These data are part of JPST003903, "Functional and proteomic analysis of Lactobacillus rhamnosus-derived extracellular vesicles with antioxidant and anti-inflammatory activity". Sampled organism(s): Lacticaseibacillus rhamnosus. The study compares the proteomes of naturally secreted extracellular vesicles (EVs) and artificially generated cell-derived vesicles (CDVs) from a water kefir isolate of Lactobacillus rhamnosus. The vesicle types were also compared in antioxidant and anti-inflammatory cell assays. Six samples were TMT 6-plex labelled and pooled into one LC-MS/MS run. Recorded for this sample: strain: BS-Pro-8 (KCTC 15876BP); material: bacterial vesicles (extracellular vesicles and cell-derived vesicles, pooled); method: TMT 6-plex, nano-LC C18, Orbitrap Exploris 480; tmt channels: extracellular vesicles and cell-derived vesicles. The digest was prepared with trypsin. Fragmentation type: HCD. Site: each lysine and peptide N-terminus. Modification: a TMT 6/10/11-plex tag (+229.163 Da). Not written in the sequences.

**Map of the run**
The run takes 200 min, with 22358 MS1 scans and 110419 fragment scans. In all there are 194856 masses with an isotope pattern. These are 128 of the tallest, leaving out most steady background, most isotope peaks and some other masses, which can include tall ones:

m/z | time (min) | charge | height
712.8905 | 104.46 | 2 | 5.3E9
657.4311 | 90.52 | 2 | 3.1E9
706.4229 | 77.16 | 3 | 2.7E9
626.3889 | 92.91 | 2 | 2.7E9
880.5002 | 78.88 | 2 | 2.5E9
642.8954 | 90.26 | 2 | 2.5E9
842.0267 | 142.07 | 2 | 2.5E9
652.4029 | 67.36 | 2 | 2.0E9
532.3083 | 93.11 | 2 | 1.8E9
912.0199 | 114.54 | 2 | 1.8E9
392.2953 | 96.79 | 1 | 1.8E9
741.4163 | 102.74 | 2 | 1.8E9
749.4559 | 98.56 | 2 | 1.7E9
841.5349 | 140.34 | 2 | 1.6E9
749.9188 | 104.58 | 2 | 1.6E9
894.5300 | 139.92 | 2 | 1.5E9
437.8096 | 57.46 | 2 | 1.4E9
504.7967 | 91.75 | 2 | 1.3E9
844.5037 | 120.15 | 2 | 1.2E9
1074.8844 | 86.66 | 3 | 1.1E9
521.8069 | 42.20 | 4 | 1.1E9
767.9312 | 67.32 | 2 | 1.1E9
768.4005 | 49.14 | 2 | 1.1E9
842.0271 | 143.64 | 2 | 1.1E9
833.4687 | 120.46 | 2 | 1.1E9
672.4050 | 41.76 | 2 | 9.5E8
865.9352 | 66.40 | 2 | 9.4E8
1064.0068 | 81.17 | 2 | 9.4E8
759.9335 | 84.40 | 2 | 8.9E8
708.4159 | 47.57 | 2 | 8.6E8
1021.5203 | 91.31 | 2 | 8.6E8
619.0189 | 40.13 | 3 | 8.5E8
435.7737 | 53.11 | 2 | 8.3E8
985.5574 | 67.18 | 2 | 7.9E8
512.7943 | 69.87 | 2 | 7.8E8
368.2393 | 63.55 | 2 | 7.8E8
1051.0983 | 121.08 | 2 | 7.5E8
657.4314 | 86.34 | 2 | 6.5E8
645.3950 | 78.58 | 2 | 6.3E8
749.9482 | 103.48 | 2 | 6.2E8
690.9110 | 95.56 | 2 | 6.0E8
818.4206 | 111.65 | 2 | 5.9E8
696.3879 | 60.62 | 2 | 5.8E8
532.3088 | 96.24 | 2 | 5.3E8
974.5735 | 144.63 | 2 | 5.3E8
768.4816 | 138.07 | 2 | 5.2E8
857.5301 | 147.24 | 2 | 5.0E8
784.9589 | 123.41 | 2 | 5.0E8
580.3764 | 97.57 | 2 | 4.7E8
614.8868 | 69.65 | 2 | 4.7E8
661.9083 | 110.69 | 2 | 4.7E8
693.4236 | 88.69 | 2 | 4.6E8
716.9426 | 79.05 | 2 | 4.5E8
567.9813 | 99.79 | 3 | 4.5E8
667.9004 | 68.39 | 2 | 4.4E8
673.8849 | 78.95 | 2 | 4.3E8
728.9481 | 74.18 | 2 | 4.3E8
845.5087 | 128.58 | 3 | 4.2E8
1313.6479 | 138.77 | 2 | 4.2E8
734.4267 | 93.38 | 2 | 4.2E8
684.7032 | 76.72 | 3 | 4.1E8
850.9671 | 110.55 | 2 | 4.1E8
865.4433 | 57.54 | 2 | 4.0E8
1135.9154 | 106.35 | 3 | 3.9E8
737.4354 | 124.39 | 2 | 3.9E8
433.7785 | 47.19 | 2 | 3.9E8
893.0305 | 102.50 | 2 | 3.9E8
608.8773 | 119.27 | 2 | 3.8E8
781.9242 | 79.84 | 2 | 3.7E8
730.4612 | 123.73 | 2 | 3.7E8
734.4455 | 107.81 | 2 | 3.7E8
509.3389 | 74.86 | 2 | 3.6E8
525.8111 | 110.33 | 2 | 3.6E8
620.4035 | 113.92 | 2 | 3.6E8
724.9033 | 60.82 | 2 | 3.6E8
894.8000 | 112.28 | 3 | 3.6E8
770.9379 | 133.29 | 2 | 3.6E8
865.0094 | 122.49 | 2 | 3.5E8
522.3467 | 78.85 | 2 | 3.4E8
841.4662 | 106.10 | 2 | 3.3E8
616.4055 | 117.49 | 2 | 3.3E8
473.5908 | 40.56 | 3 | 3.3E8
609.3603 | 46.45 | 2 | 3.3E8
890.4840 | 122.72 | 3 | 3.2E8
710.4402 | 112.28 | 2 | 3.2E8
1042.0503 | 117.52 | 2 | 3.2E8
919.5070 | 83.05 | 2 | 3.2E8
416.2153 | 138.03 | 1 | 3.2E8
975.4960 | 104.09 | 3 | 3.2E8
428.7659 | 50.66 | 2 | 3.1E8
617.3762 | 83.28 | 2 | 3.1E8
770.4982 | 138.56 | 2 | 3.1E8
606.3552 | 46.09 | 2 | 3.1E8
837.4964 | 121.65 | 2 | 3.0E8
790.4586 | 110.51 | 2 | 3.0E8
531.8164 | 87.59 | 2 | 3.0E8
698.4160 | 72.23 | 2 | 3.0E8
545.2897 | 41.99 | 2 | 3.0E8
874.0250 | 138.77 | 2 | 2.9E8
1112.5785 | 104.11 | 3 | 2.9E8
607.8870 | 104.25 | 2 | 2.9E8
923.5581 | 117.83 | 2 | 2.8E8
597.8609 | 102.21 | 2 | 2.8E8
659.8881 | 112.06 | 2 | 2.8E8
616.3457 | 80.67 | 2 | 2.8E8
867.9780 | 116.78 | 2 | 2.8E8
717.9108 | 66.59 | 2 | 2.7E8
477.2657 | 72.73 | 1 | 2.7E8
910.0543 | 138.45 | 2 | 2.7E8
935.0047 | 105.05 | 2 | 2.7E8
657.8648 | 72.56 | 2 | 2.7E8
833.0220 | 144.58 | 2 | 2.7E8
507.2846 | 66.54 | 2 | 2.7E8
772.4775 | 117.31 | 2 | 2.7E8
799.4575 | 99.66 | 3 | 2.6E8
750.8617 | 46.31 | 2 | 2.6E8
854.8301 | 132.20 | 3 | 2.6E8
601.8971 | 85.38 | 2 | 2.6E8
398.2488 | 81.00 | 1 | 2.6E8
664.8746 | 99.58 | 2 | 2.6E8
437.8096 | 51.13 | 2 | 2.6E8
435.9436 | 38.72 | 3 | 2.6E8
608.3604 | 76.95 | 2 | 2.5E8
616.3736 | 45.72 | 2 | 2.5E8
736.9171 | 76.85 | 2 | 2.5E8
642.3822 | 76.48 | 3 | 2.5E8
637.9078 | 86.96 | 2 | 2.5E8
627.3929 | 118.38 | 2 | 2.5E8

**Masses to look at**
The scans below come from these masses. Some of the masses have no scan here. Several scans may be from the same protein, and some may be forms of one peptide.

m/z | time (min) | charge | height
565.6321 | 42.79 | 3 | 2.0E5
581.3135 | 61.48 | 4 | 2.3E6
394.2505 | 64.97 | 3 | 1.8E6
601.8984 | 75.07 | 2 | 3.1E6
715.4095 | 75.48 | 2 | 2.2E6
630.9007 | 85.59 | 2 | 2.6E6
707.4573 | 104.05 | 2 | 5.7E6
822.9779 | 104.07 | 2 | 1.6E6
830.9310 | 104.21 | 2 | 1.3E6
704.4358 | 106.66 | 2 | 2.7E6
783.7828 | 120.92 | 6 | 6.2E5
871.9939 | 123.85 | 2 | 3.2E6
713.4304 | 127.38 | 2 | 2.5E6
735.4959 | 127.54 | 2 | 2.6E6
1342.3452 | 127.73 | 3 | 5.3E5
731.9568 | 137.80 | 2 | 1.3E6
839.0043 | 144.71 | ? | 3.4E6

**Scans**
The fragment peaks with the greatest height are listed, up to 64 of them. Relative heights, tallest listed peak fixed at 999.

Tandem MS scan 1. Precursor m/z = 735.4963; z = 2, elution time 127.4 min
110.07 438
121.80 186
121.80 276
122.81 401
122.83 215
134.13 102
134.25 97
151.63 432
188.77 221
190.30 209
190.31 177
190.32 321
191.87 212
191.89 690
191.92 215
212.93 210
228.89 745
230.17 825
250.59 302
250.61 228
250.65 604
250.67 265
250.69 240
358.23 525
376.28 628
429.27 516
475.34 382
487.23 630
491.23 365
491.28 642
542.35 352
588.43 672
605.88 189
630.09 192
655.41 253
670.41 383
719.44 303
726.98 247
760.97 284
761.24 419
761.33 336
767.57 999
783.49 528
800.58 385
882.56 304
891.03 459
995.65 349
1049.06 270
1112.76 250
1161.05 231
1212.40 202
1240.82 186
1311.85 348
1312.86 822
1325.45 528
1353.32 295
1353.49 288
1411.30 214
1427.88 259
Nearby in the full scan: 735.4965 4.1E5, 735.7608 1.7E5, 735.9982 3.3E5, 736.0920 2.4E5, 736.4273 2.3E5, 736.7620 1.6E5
Peptide call: QALQLVLVK
Match confidence: 0.99
From: Class I SAM-dependent methyltransferase (CYJ91_04235, A0AAP8J365)
Annotation: y1 376.28, y2 475.34, y3 588.43, y5 800.58, y8 1112.76, b1 358.23, b2 429.27, b3 542.35, b4 670.41, b5 783.49, b6 882.56, b7 995.65, parent-NH3++ 726.98, tag ion 230.17

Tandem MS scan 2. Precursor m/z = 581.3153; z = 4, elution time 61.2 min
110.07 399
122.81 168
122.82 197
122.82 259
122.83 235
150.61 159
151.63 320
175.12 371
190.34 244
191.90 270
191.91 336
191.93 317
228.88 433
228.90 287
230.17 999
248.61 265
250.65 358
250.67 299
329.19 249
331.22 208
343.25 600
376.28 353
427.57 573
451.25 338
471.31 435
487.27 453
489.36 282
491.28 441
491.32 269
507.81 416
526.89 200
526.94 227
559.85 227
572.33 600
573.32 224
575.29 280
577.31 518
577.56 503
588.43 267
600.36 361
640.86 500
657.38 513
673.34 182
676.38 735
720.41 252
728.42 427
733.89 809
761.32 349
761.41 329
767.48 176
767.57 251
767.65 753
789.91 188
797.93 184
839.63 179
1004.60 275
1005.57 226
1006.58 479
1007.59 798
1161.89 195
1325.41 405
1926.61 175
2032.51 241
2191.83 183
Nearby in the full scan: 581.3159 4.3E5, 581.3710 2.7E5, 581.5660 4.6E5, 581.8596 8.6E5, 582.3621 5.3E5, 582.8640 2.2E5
Peptide call: LQEGAQDAHEAIRPTSTLR
Match confidence: 0.99
From: DNA topoisomerase 1 (topA, A0A6N2YVR5)
Annotation: y1 175.12, y9++ 507.81, y10++ 572.33, y11++ 640.86, y11+++ 427.57, y12++ 676.38, y12+++ 451.25, y13++ 733.89, y14++ 797.93, b1 343.25, b2 471.31, b3 600.36, b4 657.38, b5 728.42, immonium H 110.07, tag ion 230.17

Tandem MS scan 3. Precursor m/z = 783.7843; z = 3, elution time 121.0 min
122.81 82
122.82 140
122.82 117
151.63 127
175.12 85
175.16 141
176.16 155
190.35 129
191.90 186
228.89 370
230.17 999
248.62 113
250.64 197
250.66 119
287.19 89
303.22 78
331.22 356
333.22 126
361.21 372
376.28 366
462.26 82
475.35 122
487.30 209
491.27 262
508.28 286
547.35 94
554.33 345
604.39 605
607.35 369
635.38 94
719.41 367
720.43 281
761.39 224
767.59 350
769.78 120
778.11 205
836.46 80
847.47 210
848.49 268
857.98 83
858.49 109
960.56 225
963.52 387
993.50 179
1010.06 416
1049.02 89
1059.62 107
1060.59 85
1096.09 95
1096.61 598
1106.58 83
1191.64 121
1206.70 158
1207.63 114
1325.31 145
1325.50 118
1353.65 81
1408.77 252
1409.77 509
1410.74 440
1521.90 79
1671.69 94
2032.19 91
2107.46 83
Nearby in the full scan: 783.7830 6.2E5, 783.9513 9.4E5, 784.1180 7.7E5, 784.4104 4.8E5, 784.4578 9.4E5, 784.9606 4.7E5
Peptide call: TPESLASVLDKDQMK
Match confidence: 0.30
From: DNA topoisomerase 1 (topA, A0A6N2YVR5), if the peptide is right
Annotation: y1 376.28, y3 635.38, y5++ 554.33, y14++ 1010.06, b1 331.22, b12++ 857.98, a1 303.22, parent-NH3+++ 778.11, tag ion 230.17

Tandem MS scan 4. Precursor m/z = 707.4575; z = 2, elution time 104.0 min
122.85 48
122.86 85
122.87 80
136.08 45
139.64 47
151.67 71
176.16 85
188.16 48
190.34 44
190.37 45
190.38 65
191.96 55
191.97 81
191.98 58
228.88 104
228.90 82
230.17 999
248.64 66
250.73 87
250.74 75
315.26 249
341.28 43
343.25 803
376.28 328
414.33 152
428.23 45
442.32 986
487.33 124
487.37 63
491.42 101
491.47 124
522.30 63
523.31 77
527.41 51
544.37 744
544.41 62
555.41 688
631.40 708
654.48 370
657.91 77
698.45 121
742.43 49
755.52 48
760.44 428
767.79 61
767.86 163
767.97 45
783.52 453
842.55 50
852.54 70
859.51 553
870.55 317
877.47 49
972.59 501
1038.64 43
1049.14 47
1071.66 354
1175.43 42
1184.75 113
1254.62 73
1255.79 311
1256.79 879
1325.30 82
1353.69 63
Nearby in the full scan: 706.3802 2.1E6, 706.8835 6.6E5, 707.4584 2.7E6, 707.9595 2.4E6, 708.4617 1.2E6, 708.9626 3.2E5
Peptide call: LVIVESPAK
Match confidence: 0.99
From: DNA topoisomerase 1 (topA, A0A6N2YVR5)
Annotation: y1 376.28, y3 544.37, y4 631.40, y5 760.44, y6 859.51, y7 972.59, y8 1071.66, b1 343.25, b2 442.32, b3 555.41, b4 654.48, b5 783.52, b6 870.55, b8 1038.64, y5-H2O 742.43, b6-H2O 852.54, a1 315.26, a2 414.33, a3 527.41, a5 755.52, a6 842.55, parent-H2O++ 698.45, tag ion 230.17

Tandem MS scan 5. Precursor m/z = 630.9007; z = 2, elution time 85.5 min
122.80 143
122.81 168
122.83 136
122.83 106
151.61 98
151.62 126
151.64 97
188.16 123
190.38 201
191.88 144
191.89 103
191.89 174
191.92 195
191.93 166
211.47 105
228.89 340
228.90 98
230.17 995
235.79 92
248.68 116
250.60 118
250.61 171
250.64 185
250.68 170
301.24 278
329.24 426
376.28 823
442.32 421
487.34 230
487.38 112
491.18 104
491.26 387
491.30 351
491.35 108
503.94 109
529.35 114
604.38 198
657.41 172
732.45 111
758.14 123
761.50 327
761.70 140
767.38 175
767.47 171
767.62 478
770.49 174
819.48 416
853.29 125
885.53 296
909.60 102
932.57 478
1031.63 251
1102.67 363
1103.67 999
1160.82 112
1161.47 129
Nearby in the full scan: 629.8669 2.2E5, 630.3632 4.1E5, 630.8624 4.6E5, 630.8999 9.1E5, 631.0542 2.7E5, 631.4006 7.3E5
Peptide call: VLSQIDK
Match confidence: 0.99
From: DNA topoisomerase 1 (topA, A0A6N2YVR5)
Annotation: y1 376.28, y2 491.30, y3 604.38, y4 732.45, y5 819.48, y6 932.57, b1 329.24, b2 442.32, b3 529.35, b4 657.41, b5 770.49, b6 885.53, a1 301.24, tag ion 230.17

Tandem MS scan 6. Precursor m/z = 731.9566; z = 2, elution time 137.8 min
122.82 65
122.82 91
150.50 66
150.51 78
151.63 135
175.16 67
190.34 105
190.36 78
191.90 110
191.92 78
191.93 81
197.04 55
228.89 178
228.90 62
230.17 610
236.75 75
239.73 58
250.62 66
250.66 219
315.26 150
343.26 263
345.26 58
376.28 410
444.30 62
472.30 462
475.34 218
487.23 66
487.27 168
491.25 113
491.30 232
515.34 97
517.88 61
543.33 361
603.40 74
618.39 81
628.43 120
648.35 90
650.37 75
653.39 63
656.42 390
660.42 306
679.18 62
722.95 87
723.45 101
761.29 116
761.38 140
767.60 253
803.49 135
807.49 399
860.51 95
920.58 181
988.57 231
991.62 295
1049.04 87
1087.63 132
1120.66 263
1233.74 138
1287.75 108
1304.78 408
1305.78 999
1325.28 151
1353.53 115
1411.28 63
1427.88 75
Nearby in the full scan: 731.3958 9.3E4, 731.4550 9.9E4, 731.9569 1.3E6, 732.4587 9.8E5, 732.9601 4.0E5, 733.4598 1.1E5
Peptide call: LEALFGQVK
Match confidence: 0.99
From: Class I SAM-dependent methyltransferase (CYJ91_04235, A0AAP8J365)
Annotation: y1 376.28, y2 475.34, y3 603.40, y4 660.42, y5 807.49, y6 920.58, y7 991.62, y8 1120.66, b1 343.26, b2 472.30, b3 543.33, b4 656.42, b5 803.49, b6 860.51, b7 988.57, b8 1087.63, a1 315.26, a2 444.30, a3 515.34, a4 628.43, parent-H2O++ 722.95, parent-NH3++ 723.45, tag ion 230.17

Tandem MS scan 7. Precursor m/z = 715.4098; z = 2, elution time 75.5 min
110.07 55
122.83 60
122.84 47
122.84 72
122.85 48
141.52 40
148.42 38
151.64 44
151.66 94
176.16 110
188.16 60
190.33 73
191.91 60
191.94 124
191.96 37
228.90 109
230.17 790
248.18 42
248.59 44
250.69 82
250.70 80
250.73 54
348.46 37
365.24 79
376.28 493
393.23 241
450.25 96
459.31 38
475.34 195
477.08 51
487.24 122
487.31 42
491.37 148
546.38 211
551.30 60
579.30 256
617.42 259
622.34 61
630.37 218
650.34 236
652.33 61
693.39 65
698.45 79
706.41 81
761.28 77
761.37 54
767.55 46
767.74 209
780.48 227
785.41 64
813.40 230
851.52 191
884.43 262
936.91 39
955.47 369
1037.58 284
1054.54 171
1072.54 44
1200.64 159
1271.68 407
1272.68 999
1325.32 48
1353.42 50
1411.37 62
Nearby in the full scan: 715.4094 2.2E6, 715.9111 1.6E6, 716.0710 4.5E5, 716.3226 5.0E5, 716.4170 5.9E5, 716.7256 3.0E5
Peptide call: YGEAYAAVK
Match confidence: 0.99
From: DNA topoisomerase 1 (topA, A0A6N2YVR5)
Annotation: y1 376.28, y2 475.34, y3 546.38, y4 617.42, y5 780.48, y6 851.52, y8 1037.58, b1 393.23, b2 450.25, b3 579.30, b4 650.34, b5 813.40, b6 884.43, b7 955.47, b8 1054.54, a1 365.24, a3 551.30, a4 622.34, a5 785.41, parent-H2O++ 706.41, tag ion 230.17

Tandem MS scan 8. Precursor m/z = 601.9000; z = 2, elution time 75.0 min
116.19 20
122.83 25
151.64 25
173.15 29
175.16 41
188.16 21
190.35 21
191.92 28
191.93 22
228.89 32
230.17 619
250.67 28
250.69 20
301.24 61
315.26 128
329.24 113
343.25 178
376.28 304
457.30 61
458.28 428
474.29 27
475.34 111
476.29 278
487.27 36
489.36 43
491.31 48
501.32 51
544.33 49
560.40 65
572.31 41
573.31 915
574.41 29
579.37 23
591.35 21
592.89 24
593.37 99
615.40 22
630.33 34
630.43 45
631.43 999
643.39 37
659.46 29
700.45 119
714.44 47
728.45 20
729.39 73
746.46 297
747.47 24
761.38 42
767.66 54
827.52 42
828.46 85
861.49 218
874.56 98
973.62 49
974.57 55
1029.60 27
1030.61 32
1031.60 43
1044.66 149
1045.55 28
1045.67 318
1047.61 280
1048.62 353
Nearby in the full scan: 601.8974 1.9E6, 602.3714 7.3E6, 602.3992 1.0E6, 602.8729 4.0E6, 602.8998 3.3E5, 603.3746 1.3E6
Peptide call: VQSVALK
Match confidence: 0.90
From: DNA topoisomerase 1 (topA, A0A6N2YVR5)
Annotation: y1 376.28, y2 489.36, y3 560.40, y4 659.46, y6 874.56, b1 329.24, b2 457.30, b3 544.33, b4 643.39, b5 714.44, b6 827.52, a1 301.24, a4 615.40, parent-H2O++ 592.89, tag ion 230.17

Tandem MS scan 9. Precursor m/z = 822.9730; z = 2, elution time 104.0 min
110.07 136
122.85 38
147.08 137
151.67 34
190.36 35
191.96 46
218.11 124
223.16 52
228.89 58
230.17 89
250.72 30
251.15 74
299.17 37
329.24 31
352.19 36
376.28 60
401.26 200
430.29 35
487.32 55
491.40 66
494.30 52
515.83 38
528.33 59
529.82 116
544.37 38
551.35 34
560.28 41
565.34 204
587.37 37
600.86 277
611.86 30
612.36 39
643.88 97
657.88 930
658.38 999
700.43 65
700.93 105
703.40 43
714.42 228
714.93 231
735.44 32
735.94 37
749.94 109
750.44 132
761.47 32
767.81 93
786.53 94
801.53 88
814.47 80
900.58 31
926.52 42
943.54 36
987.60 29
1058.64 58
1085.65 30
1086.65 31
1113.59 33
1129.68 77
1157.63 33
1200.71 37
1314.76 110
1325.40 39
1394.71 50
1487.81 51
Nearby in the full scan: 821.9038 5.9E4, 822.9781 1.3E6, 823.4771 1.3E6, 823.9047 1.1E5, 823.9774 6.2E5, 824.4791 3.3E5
Peptide call: VKDWAAANIAQ
Match confidence: 0.90
From: Class I SAM-dependent methyltransferase (CYJ91_04235, A0AAP8J365)
Annotation: y1 147.08, y2 218.11, b1 329.24, b3 801.53, b4 987.60, b5 1058.64, b5++ 529.82, b6 1129.68, b6++ 565.34, b7 1200.71, b7++ 600.86, b8 1314.76, b8++ 657.88, b9++ 714.42, b10++ 749.94, parent-NH3++ 814.47, internal-ANI 299.17, tag ion 230.17, b8++ isotope 658.38, b9++ isotope 714.93, b10++ isotope 750.44

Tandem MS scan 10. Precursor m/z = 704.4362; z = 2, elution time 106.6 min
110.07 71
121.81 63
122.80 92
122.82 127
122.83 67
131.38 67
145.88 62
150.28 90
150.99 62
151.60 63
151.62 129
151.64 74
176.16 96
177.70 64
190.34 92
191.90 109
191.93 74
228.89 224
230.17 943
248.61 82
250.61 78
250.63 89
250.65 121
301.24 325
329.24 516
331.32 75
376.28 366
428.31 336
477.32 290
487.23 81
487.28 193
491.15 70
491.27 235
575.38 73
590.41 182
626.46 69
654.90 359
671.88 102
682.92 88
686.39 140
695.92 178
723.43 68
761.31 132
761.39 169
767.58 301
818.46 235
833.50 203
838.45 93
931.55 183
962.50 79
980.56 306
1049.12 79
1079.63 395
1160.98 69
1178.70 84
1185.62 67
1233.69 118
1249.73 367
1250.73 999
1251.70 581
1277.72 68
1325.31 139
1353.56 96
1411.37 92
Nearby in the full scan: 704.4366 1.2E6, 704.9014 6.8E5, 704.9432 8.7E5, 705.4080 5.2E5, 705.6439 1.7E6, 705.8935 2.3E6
Peptide call: VVFNEITK
Match confidence: 0.99
From: DNA topoisomerase 1 (topA, A0A6N2YVR5)
Annotation: y1 376.28, y2 477.32, y3 590.41, y5 833.50, y6 980.56, y7 1079.63, b1 329.24, b2 428.31, b3 575.38, b5 818.46, b6 931.55, a1 301.24, parent-NH3++ 695.92, tag ion 230.17

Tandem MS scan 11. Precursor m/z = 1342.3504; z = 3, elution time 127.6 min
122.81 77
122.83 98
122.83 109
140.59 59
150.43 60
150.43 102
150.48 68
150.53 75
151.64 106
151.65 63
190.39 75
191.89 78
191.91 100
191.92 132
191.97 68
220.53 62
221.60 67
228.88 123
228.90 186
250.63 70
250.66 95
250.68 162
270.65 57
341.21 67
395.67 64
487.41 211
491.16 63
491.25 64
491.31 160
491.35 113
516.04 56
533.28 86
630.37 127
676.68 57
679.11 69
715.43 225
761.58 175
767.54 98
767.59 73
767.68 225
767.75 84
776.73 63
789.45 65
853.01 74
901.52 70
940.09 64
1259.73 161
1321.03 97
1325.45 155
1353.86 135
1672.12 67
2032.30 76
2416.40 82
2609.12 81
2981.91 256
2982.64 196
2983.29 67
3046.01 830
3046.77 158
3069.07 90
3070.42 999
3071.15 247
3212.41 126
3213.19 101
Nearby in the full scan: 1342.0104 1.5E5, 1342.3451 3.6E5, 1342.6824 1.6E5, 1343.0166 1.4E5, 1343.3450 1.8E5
Peptide call: STDIAAITEAGEDLSSGEVM[+15.9949]QEDGLPNDEAKK isolated at M+1
Match confidence: 0.60
From: Class I SAM-dependent methyltransferase (CYJ91_04235, A0AAP8J365), if the peptide is right
Annotation: y7 1259.73, y7++ 630.37, y9++ 715.43, b3 533.28, b7 901.52

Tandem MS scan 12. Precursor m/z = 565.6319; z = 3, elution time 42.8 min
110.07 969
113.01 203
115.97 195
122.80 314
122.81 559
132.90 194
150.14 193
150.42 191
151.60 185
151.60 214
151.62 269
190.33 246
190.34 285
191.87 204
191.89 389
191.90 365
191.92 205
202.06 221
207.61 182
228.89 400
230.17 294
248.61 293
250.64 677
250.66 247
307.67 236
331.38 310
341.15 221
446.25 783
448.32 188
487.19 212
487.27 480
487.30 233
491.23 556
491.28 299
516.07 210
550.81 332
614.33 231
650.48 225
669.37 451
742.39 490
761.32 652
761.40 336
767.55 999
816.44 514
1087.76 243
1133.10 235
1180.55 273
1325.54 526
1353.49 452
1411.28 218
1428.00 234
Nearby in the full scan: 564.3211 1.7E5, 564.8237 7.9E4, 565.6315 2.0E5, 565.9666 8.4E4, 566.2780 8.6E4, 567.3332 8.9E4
Peptide call: TDPAQHFTQPPAR
Match confidence: 0.85
From: DNA topoisomerase 1 (topA, A0A6N2YVR5)
Annotation: y6 669.37, y7 816.44, b2 446.25, b4 614.33, b5 742.39, immonium H 110.07, tag ion 230.17

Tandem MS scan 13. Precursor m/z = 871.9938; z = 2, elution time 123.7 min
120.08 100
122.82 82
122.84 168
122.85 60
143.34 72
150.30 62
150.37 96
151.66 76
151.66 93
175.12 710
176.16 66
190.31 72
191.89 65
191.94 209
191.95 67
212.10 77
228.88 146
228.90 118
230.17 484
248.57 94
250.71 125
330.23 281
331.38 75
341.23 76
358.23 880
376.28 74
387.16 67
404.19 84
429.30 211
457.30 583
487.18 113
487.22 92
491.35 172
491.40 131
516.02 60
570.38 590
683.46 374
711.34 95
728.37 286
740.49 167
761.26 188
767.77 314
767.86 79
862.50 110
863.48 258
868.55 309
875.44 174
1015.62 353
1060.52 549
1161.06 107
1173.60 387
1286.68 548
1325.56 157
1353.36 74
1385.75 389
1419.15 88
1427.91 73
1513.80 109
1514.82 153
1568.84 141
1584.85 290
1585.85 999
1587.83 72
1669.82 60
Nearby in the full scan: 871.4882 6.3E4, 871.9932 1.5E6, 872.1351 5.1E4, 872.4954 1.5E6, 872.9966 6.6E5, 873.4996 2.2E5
Peptide call: QVLLGQFPNLNDR
Match confidence: 0.99
From: Class I SAM-dependent methyltransferase (CYJ91_04235, A0AAP8J365)
Annotation: y1 175.12, y3 404.19, y6 728.37, y7 875.44, y9 1060.52, y10 1173.60, y11 1286.68, y12 1385.75, b1 358.23, b2 457.30, b3 570.38, b4 683.46, b5 740.49, b6 868.55, b7 1015.62, y3-NH3 387.16, y6-NH3 711.34, a1 330.23, a2 429.30, parent-NH3++ 863.48, internal-PN 212.10, immonium F 120.08, tag ion 230.17

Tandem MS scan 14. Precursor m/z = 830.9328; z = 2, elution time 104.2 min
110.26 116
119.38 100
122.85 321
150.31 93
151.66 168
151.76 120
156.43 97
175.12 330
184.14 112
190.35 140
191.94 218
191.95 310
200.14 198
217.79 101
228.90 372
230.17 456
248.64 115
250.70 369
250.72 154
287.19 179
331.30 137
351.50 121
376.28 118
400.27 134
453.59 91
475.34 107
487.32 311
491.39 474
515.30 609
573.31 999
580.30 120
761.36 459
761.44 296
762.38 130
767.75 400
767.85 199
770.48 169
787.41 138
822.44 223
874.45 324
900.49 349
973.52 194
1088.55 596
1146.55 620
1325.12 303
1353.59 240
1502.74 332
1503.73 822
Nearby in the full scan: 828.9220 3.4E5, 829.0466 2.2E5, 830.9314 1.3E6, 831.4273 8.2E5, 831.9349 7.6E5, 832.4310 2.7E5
Peptide call: GIDMDLVDAQQAR
Match confidence: 0.99
From: a variant or close relative of DNA topoisomerase 1 (topA, A0A6N2YVR5)
Annotation: y1 175.12, y5 573.31, y7 787.41, y8 900.49, y10 1146.55, b1 287.19, b2 400.27, b3 515.30, b5 761.36, b6 874.45, b7 973.52, b8 1088.55, tag ion 230.17

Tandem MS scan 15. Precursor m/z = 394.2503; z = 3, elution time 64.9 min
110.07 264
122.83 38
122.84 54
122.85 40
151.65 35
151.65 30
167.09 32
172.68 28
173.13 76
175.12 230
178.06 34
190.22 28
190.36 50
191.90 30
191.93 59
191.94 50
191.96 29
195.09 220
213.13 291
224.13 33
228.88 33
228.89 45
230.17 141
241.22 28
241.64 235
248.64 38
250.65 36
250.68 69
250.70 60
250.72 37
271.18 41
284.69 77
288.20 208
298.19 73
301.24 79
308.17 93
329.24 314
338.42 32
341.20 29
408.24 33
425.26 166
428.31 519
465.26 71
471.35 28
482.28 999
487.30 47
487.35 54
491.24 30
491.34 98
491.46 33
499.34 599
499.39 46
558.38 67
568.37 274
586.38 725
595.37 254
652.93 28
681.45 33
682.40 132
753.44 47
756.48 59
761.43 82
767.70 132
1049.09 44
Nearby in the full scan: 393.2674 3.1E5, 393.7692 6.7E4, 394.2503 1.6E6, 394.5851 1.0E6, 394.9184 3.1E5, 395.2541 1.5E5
Peptide call: VVASLGHIR
Match confidence: 0.99
From: DNA topoisomerase 1 (topA, A0A6N2YVR5)
Annotation: y1 175.12, y2 288.20, y3 425.26, y3++ 213.13, y4 482.28, y4++ 241.64, y5 595.37, y5++ 298.19, y6 682.40, y7 753.44, b1 329.24, b2 428.31, b3 499.34, b4 586.38, b6 756.48, y2-NH3 271.18, y3-NH3 408.24, y4-NH3 465.26, b4-H2O 568.37, b5-H2O 681.45, a1 301.24, a3 471.35, a4 558.38, internal-GH-CO 167.09, internal-GH 195.09, internal-LGH 308.17, immonium H 110.07, tag ion 230.17

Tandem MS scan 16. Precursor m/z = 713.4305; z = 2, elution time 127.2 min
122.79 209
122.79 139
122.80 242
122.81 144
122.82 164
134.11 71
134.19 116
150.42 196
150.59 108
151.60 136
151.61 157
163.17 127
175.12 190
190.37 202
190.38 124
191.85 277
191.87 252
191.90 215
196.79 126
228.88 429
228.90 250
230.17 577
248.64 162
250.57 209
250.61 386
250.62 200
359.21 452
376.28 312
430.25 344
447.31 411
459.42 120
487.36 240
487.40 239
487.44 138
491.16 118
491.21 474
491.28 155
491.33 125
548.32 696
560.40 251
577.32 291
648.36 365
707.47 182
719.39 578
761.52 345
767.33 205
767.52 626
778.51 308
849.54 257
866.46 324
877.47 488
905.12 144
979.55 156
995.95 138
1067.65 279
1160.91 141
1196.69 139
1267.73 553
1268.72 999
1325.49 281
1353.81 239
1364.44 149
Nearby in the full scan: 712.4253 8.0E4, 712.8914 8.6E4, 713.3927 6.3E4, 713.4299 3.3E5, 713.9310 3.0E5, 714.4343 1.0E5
Peptide call: EAFAAFIAK
Match confidence: 0.99
From: Class I SAM-dependent methyltransferase (CYJ91_04235, A0AAP8J365)
Annotation: y1 376.28, y2 447.31, y3 560.40, y4 707.47, y5 778.51, y6 849.54, y8 1067.65, b1 359.21, b2 430.25, b3 577.32, b4 648.36, b5 719.39, b6 866.46, b7 979.55, tag ion 230.17

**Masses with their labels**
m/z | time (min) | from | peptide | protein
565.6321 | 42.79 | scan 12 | TDPAQHFTQPPAR | topA
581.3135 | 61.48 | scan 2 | LQEGAQDAHEAIRPTSTLR | topA
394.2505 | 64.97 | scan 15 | VVASLGHIR | topA
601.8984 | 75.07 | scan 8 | VQSVALK | topA
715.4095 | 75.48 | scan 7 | YGEAYAAVK | topA
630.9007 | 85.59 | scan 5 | VLSQIDK | topA
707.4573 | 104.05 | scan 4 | LVIVESPAK | topA
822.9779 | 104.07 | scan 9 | VKDWAAANIAQ | Class I SAM-dependent methyltransferase (A0AAP8J365)
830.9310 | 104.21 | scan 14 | GIDMDLVDAQQAR | a variant or close relative of topA
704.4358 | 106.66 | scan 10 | VVFNEITK | topA
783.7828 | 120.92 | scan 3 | TPESLASVLDKDQMK (only a guess) | topA, if the peptide is right
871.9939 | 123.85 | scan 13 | QVLLGQFPNLNDR | Class I SAM-dependent methyltransferase (A0AAP8J365)
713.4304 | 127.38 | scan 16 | EAFAAFIAK | Class I SAM-dependent methyltransferase (A0AAP8J365)
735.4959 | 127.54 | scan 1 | QALQLVLVK | Class I SAM-dependent methyltransferase (A0AAP8J365)
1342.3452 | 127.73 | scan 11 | STDIAAITEAGEDLSSGEVM[+15.9949]QEDGLPNDEAKK isolated at M+1 (uncertain) | Class I SAM-dependent methyltransferase (A0AAP8J365), if the peptide is right
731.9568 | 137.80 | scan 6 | LEALFGQVK | Class I SAM-dependent methyltransferase (A0AAP8J365)
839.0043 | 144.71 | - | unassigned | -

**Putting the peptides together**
- Scans 1, 6, 9, 13 and 16: 5 peptides of Class I SAM-dependent methyltransferase (CYJ91_04235, A0AAP8J365). These scans cover residues 59-67, 78-86 and 305-337 of its 337 residues. Scan 11 may belong here too.
- Scans 2, 4, 5, 7, 8, 10, 12, 14 and 15: 9 peptides of DNA topoisomerase 1 (topA, A0A6N2YVR5) or of its close relatives. Scan 3 may belong here too.